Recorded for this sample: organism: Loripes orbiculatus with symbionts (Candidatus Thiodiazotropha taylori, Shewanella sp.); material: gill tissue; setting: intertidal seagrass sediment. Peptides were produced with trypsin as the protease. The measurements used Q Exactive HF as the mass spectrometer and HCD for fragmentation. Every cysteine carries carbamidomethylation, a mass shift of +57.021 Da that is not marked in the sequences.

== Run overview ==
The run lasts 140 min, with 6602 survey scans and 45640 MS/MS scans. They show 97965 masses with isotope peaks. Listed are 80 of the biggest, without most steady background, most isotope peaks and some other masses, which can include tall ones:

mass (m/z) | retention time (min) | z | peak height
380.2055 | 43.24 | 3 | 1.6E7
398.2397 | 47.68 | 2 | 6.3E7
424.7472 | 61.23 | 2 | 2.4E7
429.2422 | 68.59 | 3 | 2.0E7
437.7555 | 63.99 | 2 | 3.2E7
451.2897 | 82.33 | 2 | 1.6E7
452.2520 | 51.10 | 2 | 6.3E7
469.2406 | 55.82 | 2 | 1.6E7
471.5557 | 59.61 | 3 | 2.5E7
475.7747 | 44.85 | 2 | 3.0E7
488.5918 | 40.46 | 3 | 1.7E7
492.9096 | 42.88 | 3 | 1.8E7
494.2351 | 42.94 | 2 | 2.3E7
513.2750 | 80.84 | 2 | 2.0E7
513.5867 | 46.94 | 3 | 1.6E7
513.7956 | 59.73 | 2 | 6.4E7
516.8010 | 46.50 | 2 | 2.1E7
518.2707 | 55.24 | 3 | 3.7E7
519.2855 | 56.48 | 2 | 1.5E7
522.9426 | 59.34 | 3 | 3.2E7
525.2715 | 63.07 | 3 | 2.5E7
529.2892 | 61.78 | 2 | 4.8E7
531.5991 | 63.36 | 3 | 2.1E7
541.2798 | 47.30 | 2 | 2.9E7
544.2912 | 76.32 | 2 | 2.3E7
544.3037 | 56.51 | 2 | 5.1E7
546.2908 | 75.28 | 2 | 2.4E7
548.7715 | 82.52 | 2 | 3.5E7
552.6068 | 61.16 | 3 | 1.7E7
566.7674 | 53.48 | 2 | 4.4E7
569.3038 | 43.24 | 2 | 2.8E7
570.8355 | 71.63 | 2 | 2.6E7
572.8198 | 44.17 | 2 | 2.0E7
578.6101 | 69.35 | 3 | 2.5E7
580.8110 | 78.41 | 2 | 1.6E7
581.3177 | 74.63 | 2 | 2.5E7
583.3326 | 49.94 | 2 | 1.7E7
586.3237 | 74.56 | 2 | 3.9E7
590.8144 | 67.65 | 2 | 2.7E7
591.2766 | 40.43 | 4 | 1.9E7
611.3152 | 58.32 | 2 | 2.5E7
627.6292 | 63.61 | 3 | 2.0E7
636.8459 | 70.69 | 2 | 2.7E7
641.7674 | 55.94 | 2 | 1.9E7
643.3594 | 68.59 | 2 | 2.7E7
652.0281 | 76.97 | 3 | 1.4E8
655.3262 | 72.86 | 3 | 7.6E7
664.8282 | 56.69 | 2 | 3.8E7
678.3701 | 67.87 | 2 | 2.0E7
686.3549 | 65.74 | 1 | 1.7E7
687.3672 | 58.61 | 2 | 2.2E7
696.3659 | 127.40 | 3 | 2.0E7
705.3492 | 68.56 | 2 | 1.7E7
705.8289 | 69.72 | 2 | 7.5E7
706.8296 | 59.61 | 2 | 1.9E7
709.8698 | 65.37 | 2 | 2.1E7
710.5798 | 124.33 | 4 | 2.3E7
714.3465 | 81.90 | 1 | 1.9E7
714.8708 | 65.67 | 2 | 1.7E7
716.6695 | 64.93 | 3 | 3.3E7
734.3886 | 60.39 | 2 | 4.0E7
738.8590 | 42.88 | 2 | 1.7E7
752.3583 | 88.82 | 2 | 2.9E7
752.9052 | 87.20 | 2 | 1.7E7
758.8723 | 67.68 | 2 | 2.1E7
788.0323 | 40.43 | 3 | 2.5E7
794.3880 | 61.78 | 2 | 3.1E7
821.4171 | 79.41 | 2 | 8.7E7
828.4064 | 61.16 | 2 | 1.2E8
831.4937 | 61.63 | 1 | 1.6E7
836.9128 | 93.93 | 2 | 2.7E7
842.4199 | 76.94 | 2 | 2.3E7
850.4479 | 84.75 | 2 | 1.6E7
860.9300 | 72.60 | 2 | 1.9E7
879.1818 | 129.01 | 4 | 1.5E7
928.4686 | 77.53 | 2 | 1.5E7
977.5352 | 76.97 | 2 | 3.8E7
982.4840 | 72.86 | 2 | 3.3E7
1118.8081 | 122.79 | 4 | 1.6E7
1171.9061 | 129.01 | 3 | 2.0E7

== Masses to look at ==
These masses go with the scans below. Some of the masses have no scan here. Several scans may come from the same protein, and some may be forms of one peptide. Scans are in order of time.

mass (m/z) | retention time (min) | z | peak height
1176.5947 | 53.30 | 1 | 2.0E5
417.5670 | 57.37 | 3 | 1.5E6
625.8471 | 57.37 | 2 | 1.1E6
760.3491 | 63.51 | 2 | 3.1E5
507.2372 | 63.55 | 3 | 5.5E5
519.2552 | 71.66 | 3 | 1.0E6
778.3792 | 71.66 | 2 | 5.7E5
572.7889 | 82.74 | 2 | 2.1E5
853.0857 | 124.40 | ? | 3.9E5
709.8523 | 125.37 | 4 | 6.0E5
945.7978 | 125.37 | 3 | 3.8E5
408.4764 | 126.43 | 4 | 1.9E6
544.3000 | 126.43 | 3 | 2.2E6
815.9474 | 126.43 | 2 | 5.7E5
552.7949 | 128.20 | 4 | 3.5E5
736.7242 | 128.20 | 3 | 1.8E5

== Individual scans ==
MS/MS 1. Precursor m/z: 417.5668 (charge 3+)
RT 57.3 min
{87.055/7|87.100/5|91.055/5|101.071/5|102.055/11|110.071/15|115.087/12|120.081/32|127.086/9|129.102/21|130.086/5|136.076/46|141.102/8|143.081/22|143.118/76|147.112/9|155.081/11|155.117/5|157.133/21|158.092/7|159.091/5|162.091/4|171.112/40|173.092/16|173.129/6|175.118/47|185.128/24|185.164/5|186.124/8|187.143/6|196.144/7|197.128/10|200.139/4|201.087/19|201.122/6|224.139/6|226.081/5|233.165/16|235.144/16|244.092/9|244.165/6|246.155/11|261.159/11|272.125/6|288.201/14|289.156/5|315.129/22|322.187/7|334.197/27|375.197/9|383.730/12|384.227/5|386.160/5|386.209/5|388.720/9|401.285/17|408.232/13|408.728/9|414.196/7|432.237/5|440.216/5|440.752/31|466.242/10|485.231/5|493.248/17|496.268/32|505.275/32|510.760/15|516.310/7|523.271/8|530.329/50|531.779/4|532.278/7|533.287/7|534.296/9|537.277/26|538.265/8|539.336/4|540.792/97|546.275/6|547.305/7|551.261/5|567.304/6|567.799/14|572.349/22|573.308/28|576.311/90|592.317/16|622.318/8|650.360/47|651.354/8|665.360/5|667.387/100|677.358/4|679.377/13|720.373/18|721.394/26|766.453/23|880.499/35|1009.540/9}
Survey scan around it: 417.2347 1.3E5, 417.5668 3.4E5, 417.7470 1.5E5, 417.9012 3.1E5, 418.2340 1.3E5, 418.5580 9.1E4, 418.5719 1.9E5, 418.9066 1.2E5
Ions assigned:
N immonium: 87.055
E immonium: 102.055
H immonium: 110.071
int AA-CO: 115.087
int AA: 143.081
a2: 143.118
y1-NH3: 158.092
b2: 171.112
int AE-CO: 173.092
y1: 175.118
int AE: 201.087
b3-H2O: 224.139
int EN-H2O: 226.081
int EN: 244.092
int AAE: 272.125
y2: 288.201
int AEN: 315.129
y5²⁺: 334.197
y6²⁺: 383.730
y3: 401.285
int AENV: 414.196
y7-NH3²⁺: 432.237
y7²⁺: 440.752
b5: 485.231
y8-H2O²⁺: 496.268
y8²⁺: 505.275
y4: 530.329
y9-NH3²⁺: 532.278
y9²⁺: 540.792
y10-H2O²⁺: 567.304
y10-NH3²⁺: 567.799
y10²⁺: 576.311
y5-NH3: 650.360
y5: 667.387
y6: 766.453
y7: 880.499
y8: 1009.540
Top candidate: VAAENVHELLR (prob. 0.99)

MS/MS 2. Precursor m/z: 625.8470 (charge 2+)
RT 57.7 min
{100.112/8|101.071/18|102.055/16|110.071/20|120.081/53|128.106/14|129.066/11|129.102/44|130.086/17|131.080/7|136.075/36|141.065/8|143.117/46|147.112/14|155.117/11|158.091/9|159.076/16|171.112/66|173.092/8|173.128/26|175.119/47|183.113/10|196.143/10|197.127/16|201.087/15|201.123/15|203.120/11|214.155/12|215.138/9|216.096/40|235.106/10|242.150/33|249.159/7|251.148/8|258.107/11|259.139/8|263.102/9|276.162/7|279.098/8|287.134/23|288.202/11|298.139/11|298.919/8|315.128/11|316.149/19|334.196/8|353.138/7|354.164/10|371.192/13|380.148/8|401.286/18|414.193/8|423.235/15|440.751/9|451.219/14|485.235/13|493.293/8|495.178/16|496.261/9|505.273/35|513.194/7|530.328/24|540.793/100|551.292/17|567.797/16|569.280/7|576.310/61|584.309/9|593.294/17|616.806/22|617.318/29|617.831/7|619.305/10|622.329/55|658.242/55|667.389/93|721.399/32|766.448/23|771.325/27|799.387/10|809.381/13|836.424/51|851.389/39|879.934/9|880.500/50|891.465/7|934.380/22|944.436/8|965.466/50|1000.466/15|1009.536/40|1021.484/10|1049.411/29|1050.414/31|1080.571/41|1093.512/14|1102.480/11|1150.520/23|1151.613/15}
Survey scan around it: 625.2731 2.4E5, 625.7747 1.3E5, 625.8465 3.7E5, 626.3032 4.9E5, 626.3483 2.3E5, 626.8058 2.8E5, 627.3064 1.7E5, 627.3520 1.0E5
The same neutral mass as scan 1, at another charge and at about the same time. Recurring here: scan 1's y5²⁺, y6, y7, y7²⁺, y8, y8²⁺, y9²⁺ and y10²⁺.
Ions assigned:
E immonium: 102.055
H immonium: 110.071
a2: 143.117
y1-NH3: 158.091
b2: 171.112
y1: 175.119
a3: 214.155
b3: 242.150
y2: 288.202
int AEN: 315.128
y5²⁺: 334.196
b4: 371.192
y3: 401.286
y7²⁺: 440.751
b5: 485.235
y8²⁺: 505.273
y4: 530.328
y9²⁺: 540.793
y10-NH3²⁺: 567.797
y10²⁺: 576.310
b6: 584.309
y5: 667.389
y6: 766.448
y7: 880.500
y8: 1009.536
y9: 1080.571
y10: 1151.613
Top candidate: VAAENVHELLR (prob. 0.99)

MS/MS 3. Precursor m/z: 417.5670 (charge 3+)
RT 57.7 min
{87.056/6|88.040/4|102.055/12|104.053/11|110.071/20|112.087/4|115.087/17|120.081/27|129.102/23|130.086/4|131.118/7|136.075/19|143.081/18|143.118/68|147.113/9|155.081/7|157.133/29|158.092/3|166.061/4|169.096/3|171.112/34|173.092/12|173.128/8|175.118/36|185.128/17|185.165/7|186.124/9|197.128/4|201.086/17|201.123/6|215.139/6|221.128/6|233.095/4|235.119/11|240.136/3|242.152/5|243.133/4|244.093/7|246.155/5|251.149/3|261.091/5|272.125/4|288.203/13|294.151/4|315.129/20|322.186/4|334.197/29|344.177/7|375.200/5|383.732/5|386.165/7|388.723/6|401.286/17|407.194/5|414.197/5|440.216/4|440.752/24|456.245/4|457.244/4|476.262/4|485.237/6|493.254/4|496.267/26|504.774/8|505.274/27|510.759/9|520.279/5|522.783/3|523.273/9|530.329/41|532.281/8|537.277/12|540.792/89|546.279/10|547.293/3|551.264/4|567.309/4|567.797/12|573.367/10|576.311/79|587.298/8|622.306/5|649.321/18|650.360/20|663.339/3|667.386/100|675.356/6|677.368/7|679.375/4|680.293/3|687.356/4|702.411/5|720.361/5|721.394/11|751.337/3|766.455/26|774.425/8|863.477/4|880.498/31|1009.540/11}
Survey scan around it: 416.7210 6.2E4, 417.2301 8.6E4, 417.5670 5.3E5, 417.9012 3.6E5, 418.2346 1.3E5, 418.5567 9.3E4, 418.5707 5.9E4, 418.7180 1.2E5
The same neutral mass as scan 2, at another charge and at about the same time. Shared peaks include that scan's y5²⁺, y6, y7, y7²⁺, y8, y8²⁺, y9²⁺ and y10²⁺.
Ions assigned:
N immonium: 87.056
E immonium: 102.055
H immonium: 110.071
R-NH3 immonium: 112.087
int AA-CO: 115.087
int AA: 143.081
a2: 143.118
y1-NH3: 158.092
b2: 171.112
int AE-CO: 173.092
y1: 175.118
int AE: 201.086
int EL-CO: 215.139
b3: 242.152
int EL: 243.133
int EN: 244.093
int AAE: 272.125
y2: 288.203
int AEN: 315.129
y5²⁺: 334.197
y6²⁺: 383.732
int AAEN: 386.165
y3: 401.286
int AENV: 414.197
y7²⁺: 440.752
b5: 485.237
y8-H2O²⁺: 496.267
y8²⁺: 505.274
y4: 530.329
y9-NH3²⁺: 532.281
y9²⁺: 540.792
y10-H2O²⁺: 567.309
y10-NH3²⁺: 567.797
y10²⁺: 576.311
y5-NH3: 650.360
y5: 667.386
y6: 766.455
y7-NH3: 863.477
y7: 880.498
y8: 1009.540
Top candidate: VAAENVHELLR (prob. 0.99)

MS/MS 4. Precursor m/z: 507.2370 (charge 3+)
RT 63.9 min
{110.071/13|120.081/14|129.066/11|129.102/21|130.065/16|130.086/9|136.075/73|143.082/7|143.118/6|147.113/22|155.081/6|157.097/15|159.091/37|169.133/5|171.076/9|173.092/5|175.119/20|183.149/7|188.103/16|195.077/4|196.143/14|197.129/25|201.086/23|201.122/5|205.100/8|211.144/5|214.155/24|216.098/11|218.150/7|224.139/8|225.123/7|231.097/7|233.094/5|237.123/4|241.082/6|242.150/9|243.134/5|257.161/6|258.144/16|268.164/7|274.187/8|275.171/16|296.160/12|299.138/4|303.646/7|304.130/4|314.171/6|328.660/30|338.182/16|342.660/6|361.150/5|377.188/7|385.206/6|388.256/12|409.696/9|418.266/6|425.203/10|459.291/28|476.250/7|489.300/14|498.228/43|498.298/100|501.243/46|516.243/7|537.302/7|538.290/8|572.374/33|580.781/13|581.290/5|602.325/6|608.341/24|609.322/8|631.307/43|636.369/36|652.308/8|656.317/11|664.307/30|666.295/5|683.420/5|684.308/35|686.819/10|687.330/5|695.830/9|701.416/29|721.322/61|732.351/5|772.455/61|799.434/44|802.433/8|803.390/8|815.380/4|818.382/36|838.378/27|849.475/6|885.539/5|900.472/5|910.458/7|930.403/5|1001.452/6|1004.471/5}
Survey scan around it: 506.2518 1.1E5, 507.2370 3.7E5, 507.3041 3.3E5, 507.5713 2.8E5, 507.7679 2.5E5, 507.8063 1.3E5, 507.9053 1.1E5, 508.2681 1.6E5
Ions assigned:
Y immonium: 136.075
W immonium: 159.091
y1: 175.119
a2: 231.097
b2-H2O: 241.082
y2: 338.182
b5-H2O²⁺: 342.660
y6²⁺: 409.696
b4-H2O: 498.228
y3: 501.243
b4: 516.243
y8²⁺: 580.781
y9²⁺: 631.307
y4: 664.307
b5-H2O: 684.308
y10-H2O²⁺: 686.819
y10²⁺: 695.830
y5: 721.322
y6: 818.382
b7-H2O: 838.378
b8-H2O: 1001.452
y7: 1004.471
Top candidate: EETRWPGYYYR (prob. 0.99)

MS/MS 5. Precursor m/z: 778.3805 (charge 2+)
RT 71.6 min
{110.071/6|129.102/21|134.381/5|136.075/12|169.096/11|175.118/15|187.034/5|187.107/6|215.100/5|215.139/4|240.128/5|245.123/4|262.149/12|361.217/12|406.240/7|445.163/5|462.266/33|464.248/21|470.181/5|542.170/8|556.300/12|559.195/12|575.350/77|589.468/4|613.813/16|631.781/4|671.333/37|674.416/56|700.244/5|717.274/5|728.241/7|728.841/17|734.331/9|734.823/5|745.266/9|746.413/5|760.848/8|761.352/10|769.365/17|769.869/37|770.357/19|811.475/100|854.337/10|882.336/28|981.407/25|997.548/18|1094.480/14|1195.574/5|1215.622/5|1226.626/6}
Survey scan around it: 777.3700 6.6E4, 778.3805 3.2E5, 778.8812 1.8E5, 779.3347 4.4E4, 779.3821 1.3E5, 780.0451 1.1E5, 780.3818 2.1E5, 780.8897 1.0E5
Ions assigned:
H immonium: 110.071
y1: 175.118
a2: 187.107
b2: 215.100
int LT: 215.139
y2-NH3: 245.123
y2: 262.149
y3: 361.217
y7²⁺: 406.240
b4: 445.163
y4: 462.266
b5-NH3: 542.170
y9²⁺: 556.300
b5: 559.195
y5: 575.350
y10²⁺: 613.813
y11²⁺: 671.333
y6: 674.416
b6-NH3: 728.241
y12²⁺: 728.841
b6: 745.266
precursor-H2O²⁺: 769.365
precursor-NH3²⁺: 769.869
y7: 811.475
a7: 854.337
b7: 882.336
b8: 981.407
y8: 997.548
b9: 1094.480
y10: 1226.626
Top candidate: VDDDNWHVLTVSR (prob. 0.99)

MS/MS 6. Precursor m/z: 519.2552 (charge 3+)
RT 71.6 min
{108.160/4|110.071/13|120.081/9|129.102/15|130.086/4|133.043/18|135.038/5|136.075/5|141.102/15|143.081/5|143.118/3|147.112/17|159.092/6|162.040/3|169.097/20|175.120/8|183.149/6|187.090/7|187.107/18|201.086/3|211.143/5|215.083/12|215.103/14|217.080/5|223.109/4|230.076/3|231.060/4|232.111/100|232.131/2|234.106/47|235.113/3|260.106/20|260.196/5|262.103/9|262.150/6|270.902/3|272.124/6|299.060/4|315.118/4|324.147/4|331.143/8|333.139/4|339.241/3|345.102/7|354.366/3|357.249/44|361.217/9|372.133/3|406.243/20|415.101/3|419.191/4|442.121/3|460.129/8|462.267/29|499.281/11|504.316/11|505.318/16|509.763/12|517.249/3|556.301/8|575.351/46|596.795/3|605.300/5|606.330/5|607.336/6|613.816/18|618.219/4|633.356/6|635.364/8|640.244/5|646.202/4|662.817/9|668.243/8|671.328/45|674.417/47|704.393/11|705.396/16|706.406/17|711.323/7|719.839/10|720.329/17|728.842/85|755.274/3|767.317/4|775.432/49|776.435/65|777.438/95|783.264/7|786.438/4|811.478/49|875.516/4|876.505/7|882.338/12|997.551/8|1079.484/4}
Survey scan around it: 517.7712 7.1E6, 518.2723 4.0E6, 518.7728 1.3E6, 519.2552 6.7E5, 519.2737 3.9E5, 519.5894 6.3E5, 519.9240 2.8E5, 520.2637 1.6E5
Same neutral mass as scan 5, in a different charge state and at about the same time. The peaks in common include that scan's y6, y7, y7²⁺, y8, y9²⁺, y10²⁺, y11²⁺ and y12²⁺.
Ions assigned:
H immonium: 110.071
W immonium: 159.092
y1: 175.120
a2: 187.107
b2: 215.103
y2: 262.150
int DDN: 345.102
y3: 361.217
y7²⁺: 406.243
int DDDN: 460.129
y4: 462.267
y8²⁺: 499.281
y9²⁺: 556.301
y5: 575.351
y10-NH3²⁺: 605.300
y10²⁺: 613.816
y11-NH3²⁺: 662.817
y11²⁺: 671.328
y6: 674.417
y12-H2O²⁺: 719.839
y12-NH3²⁺: 720.329
y12²⁺: 728.842
y7: 811.478
b7: 882.338
y8: 997.551
Top candidate: VDDDNWHVLTVSR (prob. 0.99)

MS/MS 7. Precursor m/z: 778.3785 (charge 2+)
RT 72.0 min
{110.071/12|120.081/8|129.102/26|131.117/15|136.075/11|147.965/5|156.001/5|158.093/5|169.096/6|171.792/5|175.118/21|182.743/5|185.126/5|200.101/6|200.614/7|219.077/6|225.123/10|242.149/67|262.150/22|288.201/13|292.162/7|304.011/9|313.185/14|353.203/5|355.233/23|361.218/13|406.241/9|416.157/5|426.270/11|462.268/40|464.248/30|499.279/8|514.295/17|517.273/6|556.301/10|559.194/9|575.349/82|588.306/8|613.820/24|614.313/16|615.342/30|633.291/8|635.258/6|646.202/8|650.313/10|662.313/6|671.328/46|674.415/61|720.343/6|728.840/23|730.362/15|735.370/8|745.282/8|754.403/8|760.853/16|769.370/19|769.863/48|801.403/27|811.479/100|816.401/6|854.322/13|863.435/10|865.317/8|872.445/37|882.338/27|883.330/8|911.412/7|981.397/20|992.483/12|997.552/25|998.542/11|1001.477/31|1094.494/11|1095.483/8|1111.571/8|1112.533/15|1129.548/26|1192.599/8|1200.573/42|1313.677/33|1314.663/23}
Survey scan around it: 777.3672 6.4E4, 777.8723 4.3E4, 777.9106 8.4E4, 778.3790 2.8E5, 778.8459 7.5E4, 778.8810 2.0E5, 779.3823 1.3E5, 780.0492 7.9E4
Same neutral mass as scan 6, at another charge and at about the same time. The peaks in common include scan 6's y7, y7²⁺, y8, y8²⁺, y9²⁺, y10²⁺, y11²⁺ and y12²⁺.
Ions assigned:
H immonium: 110.071
y1-NH3: 158.093
y1: 175.118
y2: 262.150
y3: 361.218
y7²⁺: 406.241
int DNW: 416.157
y4: 462.268
y8²⁺: 499.279
y9²⁺: 556.301
b5: 559.194
y5: 575.349
y10²⁺: 613.820
y11-H2O²⁺: 662.313
y11²⁺: 671.328
y6: 674.415
y12²⁺: 728.840
b6: 745.282
precursor-H2O²⁺: 769.370
precursor-NH3²⁺: 769.863
y7: 811.479
b7-NH3: 865.317
b7: 882.338
b8: 981.397
y8: 997.552
b9: 1094.494
Top candidate: VDDDNWHVLTVSR (prob. 0.99)

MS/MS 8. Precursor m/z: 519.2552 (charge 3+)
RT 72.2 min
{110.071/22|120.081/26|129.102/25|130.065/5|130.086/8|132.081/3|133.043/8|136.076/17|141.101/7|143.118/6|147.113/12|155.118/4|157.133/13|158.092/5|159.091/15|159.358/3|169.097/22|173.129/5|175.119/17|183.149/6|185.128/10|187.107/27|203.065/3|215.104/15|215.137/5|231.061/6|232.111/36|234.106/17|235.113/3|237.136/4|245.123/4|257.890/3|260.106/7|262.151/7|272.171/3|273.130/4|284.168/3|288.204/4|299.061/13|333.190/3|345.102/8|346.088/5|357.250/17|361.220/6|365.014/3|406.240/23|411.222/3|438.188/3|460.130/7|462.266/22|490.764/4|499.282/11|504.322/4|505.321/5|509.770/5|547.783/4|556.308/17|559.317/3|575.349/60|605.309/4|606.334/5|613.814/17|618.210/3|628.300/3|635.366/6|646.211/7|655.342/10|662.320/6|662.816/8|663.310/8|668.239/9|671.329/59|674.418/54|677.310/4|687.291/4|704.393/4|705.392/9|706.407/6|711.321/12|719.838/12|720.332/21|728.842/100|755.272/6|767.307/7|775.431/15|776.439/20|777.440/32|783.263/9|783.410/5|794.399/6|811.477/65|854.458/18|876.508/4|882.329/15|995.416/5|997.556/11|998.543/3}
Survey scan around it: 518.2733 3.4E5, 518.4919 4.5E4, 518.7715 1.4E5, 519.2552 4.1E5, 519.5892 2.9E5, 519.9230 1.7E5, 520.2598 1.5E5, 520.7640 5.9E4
Same precursor as scan 6. The peaks in common include that scan's y7, y7²⁺, y8, y8²⁺, y9²⁺, y10²⁺, y11²⁺ and y12²⁺.
Ions assigned:
H immonium: 110.071
y1-NH3: 158.092
W immonium: 159.091
y1: 175.119
a2: 187.107
int DD-CO: 203.065
b2: 215.104
int LT: 215.137
int DD: 231.061
int HV: 237.136
y2-NH3: 245.123
y2: 262.151
int DDN: 345.102
int DDD: 346.088
y3: 361.220
y7²⁺: 406.240
int NWH: 438.188
int DDDN: 460.130
y4: 462.266
y8-NH3²⁺: 490.764
y8²⁺: 499.282
y9²⁺: 556.308
y5: 575.349
y10²⁺: 613.814
y11-H2O²⁺: 662.320
y11-NH3²⁺: 662.816
y11²⁺: 671.329
y6: 674.418
y12-H2O²⁺: 719.838
y12-NH3²⁺: 720.332
y12²⁺: 728.842
y7: 811.477
b7: 882.329
y8: 997.556
Top candidate: VDDDNWHVLTVSR (prob. 0.99)

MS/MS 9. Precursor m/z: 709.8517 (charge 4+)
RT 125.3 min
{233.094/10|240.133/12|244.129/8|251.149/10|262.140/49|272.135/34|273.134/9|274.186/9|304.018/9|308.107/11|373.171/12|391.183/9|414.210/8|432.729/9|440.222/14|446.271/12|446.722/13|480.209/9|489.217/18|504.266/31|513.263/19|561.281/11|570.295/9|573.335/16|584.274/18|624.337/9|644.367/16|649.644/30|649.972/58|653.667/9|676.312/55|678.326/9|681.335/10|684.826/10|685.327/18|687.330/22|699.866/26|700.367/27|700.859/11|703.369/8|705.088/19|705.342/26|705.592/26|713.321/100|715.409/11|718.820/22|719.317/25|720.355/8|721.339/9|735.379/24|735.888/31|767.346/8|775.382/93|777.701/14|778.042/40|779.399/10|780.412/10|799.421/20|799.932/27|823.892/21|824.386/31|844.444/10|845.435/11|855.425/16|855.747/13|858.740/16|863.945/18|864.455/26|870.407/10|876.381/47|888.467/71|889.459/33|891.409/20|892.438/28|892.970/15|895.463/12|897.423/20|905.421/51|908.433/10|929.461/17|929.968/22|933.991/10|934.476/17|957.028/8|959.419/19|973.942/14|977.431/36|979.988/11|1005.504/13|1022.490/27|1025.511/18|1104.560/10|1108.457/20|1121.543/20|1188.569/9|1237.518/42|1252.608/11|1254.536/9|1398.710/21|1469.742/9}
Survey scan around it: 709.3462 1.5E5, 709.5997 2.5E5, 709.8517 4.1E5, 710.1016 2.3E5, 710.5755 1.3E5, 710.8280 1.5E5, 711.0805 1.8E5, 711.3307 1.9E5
Ions assigned:
int TM: 233.094
y2-H2O: 244.129
int HL: 251.149
y2: 262.140
b2: 272.135
y3-H2O: 373.171
y3: 391.183
int LYH: 414.210
b4: 440.222
b9-H2O²⁺: 480.209
b9²⁺: 489.217
y4: 504.266
y9²⁺: 513.263
b6: 584.274
b17³⁺: 649.644
b17³⁺+i: 649.972
y17³⁺: 653.667
y6: 676.312
b18³⁺: 687.330
y12²⁺: 699.866
y12²⁺+i: 700.367
precursor-NH3⁴⁺: 705.088
precursor-NH3⁴⁺+i: 705.342
precursor-NH3⁴⁺+2i: 705.592
b7: 713.321
b13²⁺: 718.820
b13²⁺+i: 719.317
b19³⁺: 720.355
y13²⁺: 735.379
y13²⁺+i: 735.888
b14²⁺: 767.346
y7: 775.382
b21³⁺: 777.701
b21³⁺+i: 778.042
y14²⁺: 799.421
b15²⁺: 823.892
b15²⁺+i: 824.386
y15-NH3²⁺: 855.425
y15²⁺: 863.945
b8: 876.381
y8: 888.467
b16²⁺: 905.421
y16²⁺: 929.461
y16²⁺+i: 929.968
b9-H2O: 959.419
b17²⁺: 973.942
b9: 977.431
y17²⁺: 979.988
y9: 1025.511
b10: 1108.457
y10: 1188.569
b11: 1237.518
y12: 1398.710
y13: 1469.742
Top candidate: RDPASGEYTMEKAPLYHLVGDIEDK as its M+2 isotope (prob. 0.99)

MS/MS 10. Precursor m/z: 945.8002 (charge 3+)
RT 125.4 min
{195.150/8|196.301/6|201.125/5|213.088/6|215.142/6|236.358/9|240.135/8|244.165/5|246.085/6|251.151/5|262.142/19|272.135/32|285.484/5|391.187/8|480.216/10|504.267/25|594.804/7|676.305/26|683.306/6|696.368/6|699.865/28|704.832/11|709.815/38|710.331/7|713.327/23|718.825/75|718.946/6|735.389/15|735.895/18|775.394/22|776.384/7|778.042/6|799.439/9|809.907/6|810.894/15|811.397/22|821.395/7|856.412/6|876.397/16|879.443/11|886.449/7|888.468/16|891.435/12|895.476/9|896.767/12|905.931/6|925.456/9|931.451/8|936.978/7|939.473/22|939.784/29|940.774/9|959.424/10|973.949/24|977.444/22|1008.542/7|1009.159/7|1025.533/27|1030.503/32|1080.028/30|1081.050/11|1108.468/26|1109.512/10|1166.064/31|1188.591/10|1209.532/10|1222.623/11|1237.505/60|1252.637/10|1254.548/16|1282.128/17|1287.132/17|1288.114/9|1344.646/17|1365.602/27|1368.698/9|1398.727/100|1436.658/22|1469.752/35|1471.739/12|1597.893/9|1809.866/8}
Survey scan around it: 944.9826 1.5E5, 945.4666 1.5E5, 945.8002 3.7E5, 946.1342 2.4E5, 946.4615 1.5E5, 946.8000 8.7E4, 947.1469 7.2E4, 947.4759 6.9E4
Ions assigned:
int DP: 213.088
int HL: 251.151
y2: 262.142
b2: 272.135
y3: 391.187
b9-H2O²⁺: 480.216
y4: 504.267
y10²⁺: 594.804
y6: 676.305
b12²⁺: 683.306
y12²⁺: 699.865
b13-H2O²⁺: 709.815
b7: 713.327
b13²⁺: 718.825
y13²⁺: 735.389
y13²⁺+i: 735.895
y7: 775.394
y14²⁺: 799.439
b8: 876.397
y8: 888.468
precursor-H2O³⁺: 939.473
precursor-NH3³⁺: 939.784
b9-H2O: 959.424
b17²⁺: 973.949
b9: 977.444
y9: 1025.533
b18²⁺: 1030.503
b19²⁺: 1080.028
b10: 1108.468
b21²⁺: 1166.064
y10: 1188.591
a11: 1209.532
b22²⁺: 1222.623
b11: 1237.505
y23²⁺: 1282.128
b23²⁺: 1287.132
b24²⁺: 1344.646
b12: 1365.602
y12: 1398.727
b13: 1436.658
y13: 1469.752
b16: 1809.866
Top candidate: RDPASGEYTMEKAPLYHLVGDIEDK as its M+1 isotope (prob. 0.99)

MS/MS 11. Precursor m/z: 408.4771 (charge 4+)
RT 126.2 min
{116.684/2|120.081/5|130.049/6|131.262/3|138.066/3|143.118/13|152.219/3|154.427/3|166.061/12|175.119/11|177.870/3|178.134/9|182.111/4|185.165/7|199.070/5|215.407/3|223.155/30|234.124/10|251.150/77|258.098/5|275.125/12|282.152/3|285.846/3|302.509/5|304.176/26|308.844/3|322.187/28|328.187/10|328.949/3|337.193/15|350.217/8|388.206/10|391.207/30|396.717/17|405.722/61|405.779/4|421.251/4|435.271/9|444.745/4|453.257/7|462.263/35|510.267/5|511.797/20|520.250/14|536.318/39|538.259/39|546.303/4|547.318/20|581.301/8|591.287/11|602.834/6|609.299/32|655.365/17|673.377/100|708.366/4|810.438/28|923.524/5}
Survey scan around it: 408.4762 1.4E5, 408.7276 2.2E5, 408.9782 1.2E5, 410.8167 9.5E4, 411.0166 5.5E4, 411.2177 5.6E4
Ions assigned:
F immonium: 120.081
y1: 175.119
a2: 223.155
b2: 251.150
int HH: 275.125
b3-H2O: 304.176
b3: 322.187
y5-H2O²⁺: 328.187
y5²⁺: 337.193
int VIH: 350.217
int IHH: 388.206
b4-H2O: 391.207
y6-H2O²⁺: 396.717
y6²⁺: 405.722
y3: 435.271
y7-H2O²⁺: 453.257
y7²⁺: 462.263
a5: 510.267
y8²⁺: 511.797
b5-H2O: 520.250
y4: 536.318
b5: 538.259
y9²⁺: 547.318
a6: 581.301
b6-H2O: 591.287
y10-H2O²⁺: 602.834
b6: 609.299
y5: 673.377
b7: 708.366
y6: 810.438
y7: 923.524
Top candidate: HLASEAVIHHTLFR (prob. 0.99)

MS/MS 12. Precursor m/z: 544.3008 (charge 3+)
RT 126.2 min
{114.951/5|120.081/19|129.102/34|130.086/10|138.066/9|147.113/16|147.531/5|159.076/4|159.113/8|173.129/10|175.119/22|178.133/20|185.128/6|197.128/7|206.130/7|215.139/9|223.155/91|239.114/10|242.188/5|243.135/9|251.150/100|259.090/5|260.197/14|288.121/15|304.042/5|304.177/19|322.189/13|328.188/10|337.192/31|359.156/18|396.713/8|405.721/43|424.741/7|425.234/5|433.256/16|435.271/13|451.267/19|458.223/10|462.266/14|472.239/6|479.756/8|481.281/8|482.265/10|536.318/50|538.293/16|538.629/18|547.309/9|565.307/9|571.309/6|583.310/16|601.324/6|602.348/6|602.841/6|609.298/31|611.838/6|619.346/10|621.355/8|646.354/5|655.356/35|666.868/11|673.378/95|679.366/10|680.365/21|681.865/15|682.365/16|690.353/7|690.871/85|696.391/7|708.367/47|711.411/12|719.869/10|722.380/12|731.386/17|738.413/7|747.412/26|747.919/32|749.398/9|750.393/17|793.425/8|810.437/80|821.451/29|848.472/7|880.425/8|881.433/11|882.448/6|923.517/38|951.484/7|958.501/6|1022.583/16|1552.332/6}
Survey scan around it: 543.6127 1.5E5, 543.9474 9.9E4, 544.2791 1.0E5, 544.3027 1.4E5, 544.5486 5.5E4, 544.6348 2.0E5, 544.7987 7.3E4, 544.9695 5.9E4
The same neutral mass as scan 11, in a different charge state and at about the same time. Recurring here: that scan's y4, y5, y5²⁺, y6, y6²⁺, y7, y7²⁺ and y9²⁺.
Ions assigned:
F immonium: 120.081
int AS: 159.076
y1: 175.119
int LA: 185.128
int TL-H2O: 197.128
int TL: 215.139
a2: 223.155
int HT: 239.114
b2: 251.150
int ASE: 288.121
b3-H2O: 304.177
b3: 322.189
y5-H2O²⁺: 328.188
y5²⁺: 337.192
int ASEA: 359.156
y6-H2O²⁺: 396.713
y6²⁺: 405.721
y3: 435.271
y7²⁺: 462.266
b9²⁺: 479.756
y4: 536.318
precursor-H2O³⁺: 538.293
precursor-NH3³⁺: 538.629
y9²⁺: 547.309
b6: 609.298
y10²⁺: 611.838
b12-H2O²⁺: 646.354
b12²⁺: 655.356
y5: 673.378
y12-H2O²⁺: 681.865
y12-NH3²⁺: 682.365
b7-H2O: 690.353
y12²⁺: 690.871
b7: 708.367
y13-H2O²⁺: 738.413
y13²⁺: 747.412
y13²⁺+i: 747.919
y6: 810.437
b8: 821.451
y7: 923.517
b9: 958.501
y8: 1022.583
Top candidate: HLASEAVIHHTLFR (prob. 0.99)
Probable second peptide in the scan: HLVTPMAMELMDLK, 3+, precursor 543.61. Ions: y1 147.113, y2 260.197, b4 451.267, y5 619.346, b7 750.393, b8 881.433

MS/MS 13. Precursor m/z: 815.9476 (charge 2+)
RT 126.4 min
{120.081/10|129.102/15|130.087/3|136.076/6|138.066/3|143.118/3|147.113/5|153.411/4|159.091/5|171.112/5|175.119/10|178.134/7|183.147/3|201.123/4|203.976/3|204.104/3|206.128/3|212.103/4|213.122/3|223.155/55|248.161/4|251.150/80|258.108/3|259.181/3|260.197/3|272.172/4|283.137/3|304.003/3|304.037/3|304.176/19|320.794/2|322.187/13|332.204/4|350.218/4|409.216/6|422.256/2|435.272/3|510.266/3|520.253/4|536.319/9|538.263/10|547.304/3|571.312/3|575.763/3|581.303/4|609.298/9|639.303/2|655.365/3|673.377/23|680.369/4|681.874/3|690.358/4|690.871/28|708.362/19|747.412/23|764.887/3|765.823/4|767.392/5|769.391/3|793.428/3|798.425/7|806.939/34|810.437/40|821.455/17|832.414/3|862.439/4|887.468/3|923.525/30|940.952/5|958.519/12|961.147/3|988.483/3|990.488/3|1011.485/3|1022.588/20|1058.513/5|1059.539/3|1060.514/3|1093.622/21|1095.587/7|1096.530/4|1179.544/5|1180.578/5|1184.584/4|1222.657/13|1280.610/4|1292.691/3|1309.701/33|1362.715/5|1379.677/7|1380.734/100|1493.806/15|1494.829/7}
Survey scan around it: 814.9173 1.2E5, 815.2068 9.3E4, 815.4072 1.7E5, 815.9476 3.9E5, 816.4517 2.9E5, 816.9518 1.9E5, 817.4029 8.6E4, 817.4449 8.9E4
The same neutral mass as scan 12, in a different charge state and at about the same time. Shared peaks include scan 12's y3, y4, y5, y6, y7, y8, y12²⁺ and y13²⁺.
Ions assigned:
F immonium: 120.081
int AV-CO: 143.118
int AV: 171.112
y1: 175.119
a2: 223.155
b2: 251.150
b3-H2O: 304.176
b3: 322.187
int VIH: 350.218
b4: 409.216
y3: 435.272
a5: 510.266
b5-H2O: 520.253
y4: 536.319
b5: 538.263
a6: 581.303
b6: 609.298
y5: 673.377
a7: 680.369
y12-H2O²⁺: 681.874
b7-H2O: 690.358
y12²⁺: 690.871
b7: 708.362
y13²⁺: 747.412
precursor-H2O²⁺: 806.939
y6: 810.437
b8: 821.455
y7: 923.525
b9: 958.519
y8: 1022.588
y9: 1093.622
y10: 1222.657
b12: 1309.701
y12-H2O: 1362.715
y12: 1380.734
y13: 1493.806
Top candidate: HLASEAVIHHTLFR (prob. 0.99)

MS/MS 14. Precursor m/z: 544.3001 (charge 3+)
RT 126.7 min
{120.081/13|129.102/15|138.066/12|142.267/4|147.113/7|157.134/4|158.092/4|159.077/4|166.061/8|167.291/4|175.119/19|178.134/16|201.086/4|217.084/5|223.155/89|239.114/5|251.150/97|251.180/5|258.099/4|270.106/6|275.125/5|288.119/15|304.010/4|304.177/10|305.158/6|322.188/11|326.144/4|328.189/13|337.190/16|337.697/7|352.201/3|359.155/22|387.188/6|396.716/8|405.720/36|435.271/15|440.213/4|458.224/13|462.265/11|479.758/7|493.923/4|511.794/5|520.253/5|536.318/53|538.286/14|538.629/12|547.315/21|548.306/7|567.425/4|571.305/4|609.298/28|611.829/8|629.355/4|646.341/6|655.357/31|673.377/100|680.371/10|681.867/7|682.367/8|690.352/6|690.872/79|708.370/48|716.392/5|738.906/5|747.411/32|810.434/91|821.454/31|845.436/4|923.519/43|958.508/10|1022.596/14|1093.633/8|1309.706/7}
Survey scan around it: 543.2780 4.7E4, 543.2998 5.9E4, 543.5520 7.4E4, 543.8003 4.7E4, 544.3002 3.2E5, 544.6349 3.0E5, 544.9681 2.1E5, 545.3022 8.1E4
Same neutral mass as scan 11, at another charge and at about the same time. Shared peaks include scan 11's y5, y5²⁺, y6, y6²⁺, y7, y7²⁺, y8²⁺ and y9²⁺.
Ions assigned:
F immonium: 120.081
y1-NH3: 158.092
int AS: 159.077
y1: 175.119
int EA: 201.086
a2: 223.155
int HT: 239.114
b2: 251.150
int ASE-H2O: 270.106
int HH: 275.125
int ASE: 288.119
b3-H2O: 304.177
b6²⁺: 305.158
b3: 322.188
y5-H2O²⁺: 328.189
y5²⁺: 337.190
int ASEA: 359.155
int SEAV: 387.188
y6-H2O²⁺: 396.716
y6²⁺: 405.720
y3: 435.271
y7²⁺: 462.265
b9²⁺: 479.758
y8²⁺: 511.794
b5-H2O: 520.253
y4: 536.318
precursor-H2O³⁺: 538.286
precursor-NH3³⁺: 538.629
y9²⁺: 547.315
b6: 609.298
y10²⁺: 611.829
b12-H2O²⁺: 646.341
b12²⁺: 655.357
y5: 673.377
a7: 680.371
y12-H2O²⁺: 681.867
y12-NH3²⁺: 682.367
b7-H2O: 690.352
y12²⁺: 690.872
b7: 708.370
y13-NH3²⁺: 738.906
y13²⁺: 747.411
y6: 810.434
b8: 821.454
y7: 923.519
b9: 958.508
y8: 1022.596
y9: 1093.633
b12: 1309.706
Top candidate: HLASEAVIHHTLFR (prob. 0.99)

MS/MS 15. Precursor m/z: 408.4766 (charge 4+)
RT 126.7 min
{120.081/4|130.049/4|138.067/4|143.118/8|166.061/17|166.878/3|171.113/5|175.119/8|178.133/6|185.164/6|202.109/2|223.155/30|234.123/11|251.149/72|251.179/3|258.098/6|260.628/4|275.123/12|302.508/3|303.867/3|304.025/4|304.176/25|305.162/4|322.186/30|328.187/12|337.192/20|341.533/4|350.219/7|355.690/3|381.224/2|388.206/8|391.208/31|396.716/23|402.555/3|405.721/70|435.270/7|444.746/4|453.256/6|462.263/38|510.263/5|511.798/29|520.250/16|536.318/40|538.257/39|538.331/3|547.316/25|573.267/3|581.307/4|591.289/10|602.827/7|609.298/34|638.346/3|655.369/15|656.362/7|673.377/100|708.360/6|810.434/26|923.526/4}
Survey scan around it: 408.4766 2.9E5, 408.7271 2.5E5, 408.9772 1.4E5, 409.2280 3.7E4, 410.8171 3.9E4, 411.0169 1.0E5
Same neutral mass as scan 14, at another charge and at about the same time. Recurring here: scan 14's y5, y5²⁺, y6, y6²⁺, y7, y7²⁺, y8²⁺ and y9²⁺.
Ions assigned:
F immonium: 120.081
int AV-CO: 143.118
int AV: 171.113
y1: 175.119
a2: 223.155
b2: 251.149
b5-H2O²⁺: 260.628
int HH: 275.123
b3-H2O: 304.176
y2-NH3: 305.162
b3: 322.186
y5-H2O²⁺: 328.187
y5²⁺: 337.192
y8³⁺: 341.533
int VIH: 350.219
int IHH: 388.206
b4-H2O: 391.208
y6-H2O²⁺: 396.716
y6²⁺: 405.721
y3: 435.270
y7-H2O²⁺: 453.256
y7²⁺: 462.263
a5: 510.263
y8²⁺: 511.798
b5-H2O: 520.250
y4: 536.318
b5: 538.257
y9²⁺: 547.316
b6-H2O: 591.289
y10-H2O²⁺: 602.827
b6: 609.298
y5-H2O: 655.369
y5: 673.377
b7: 708.360
y6: 810.434
y7: 923.526
Top candidate: HLASEAVIHHTLFR (prob. 0.99)

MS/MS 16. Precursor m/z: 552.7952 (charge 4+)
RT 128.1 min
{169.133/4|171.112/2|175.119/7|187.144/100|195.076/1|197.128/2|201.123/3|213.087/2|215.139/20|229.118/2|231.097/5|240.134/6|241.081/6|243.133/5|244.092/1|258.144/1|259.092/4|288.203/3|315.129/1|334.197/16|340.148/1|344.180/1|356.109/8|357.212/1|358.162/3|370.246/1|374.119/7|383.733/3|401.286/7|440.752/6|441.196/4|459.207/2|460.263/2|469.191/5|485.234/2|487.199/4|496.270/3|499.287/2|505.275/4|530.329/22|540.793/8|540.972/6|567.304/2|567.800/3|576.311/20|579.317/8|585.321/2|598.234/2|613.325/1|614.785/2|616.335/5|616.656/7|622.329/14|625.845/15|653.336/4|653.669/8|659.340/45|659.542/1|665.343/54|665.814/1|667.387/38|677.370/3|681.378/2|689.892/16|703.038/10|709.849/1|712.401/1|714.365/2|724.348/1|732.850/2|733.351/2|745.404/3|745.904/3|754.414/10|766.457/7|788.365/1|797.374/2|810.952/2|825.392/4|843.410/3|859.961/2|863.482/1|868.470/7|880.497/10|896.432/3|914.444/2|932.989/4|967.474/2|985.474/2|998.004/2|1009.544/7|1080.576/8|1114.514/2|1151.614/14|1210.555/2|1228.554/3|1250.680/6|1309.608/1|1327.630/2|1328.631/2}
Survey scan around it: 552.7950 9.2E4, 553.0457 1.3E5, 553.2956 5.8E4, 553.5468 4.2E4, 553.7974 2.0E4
Relative to scan 2, the neutral mass is about 957.47 Da heavier. Shared peaks include scan 2's y7, y7²⁺, y8, y8²⁺, y9, y9²⁺, y10 and y10²⁺.
Ions assigned:
int VA: 171.112
y1: 175.119
a2: 187.144
b2-H2O: 197.128
int DL-CO: 201.123
b2: 215.139
int DL: 229.118
int EE-CO: 231.097
int EK-H2O: 240.134
int EE-H2O: 241.081
int LE: 243.133
int EN: 244.092
int EK: 258.144
int EE: 259.092
y2: 288.203
int AEN: 315.129
y5²⁺: 334.197
int EDL-H2O: 340.148
b3: 344.180
int EED-H2O: 356.109
int EKV: 357.212
int EDL: 358.162
int KVAA: 370.246
int EED: 374.119
y6²⁺: 383.733
y3: 401.286
y7²⁺: 440.752
y12³⁺: 460.263
y8-H2O²⁺: 496.270
y8²⁺: 505.275
y4: 530.329
y9²⁺: 540.793
y14³⁺: 540.972
y10-H2O²⁺: 567.304
y10-NH3²⁺: 567.800
y10²⁺: 576.311
y15³⁺: 579.317
y16³⁺: 622.329
y11²⁺: 625.845
y17³⁺: 665.343
y5: 667.387
y12-NH3²⁺: 681.378
y12²⁺: 689.892
y18³⁺: 703.038
y13-H2O²⁺: 745.404
y13-NH3²⁺: 745.904
y13²⁺: 754.414
y6: 766.457
y14²⁺: 810.952
y15-NH3²⁺: 859.961
y15²⁺: 868.470
y7: 880.497
y16²⁺: 932.989
y8: 1009.544
y9: 1080.576
y10: 1151.614
y11: 1250.680
Top candidate: TLEEDLEKVAAENVHELLR (prob. 0.99)

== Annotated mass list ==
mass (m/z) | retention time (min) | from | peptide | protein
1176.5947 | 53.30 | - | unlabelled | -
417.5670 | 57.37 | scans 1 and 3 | VAAENVHELLR | aprA
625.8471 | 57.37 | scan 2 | VAAENVHELLR | aprA
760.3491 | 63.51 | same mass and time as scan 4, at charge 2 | EETRWPGYYYR | aprA
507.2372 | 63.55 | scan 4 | EETRWPGYYYR | aprA
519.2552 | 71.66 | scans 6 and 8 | VDDDNWHVLTVSR | aprA
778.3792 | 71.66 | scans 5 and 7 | VDDDNWHVLTVSR | aprA
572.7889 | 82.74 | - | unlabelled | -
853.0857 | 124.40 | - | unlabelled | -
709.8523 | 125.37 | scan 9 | RDPASGEYTMEKAPLYHLVGDIEDK as its M+2 isotope | aprA
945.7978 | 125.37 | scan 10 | RDPASGEYTMEKAPLYHLVGDIEDK as its M+1 isotope | aprA
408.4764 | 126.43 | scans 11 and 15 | HLASEAVIHHTLFR | aprA
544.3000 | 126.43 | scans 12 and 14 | HLASEAVIHHTLFR | aprA
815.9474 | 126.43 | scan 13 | HLASEAVIHHTLFR | aprA
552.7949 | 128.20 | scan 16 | TLEEDLEKVAAENVHELLR | aprA
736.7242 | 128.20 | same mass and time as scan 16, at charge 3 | TLEEDLEKVAAENVHELLR | aprA

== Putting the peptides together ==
- Scans 1, 2, 3, 4, 5, 6, 7, 8, 9, 10, 11, 12, 13, 14, 15 and 16: 6 peptides of Adenylyl-sulfate reductase subunit alpha (aprA, A0A9E4N5I0, Candidatus Thiodiazotropha). These scans cover residues 531-549, 557-581 and 587-624 of its 635 residues.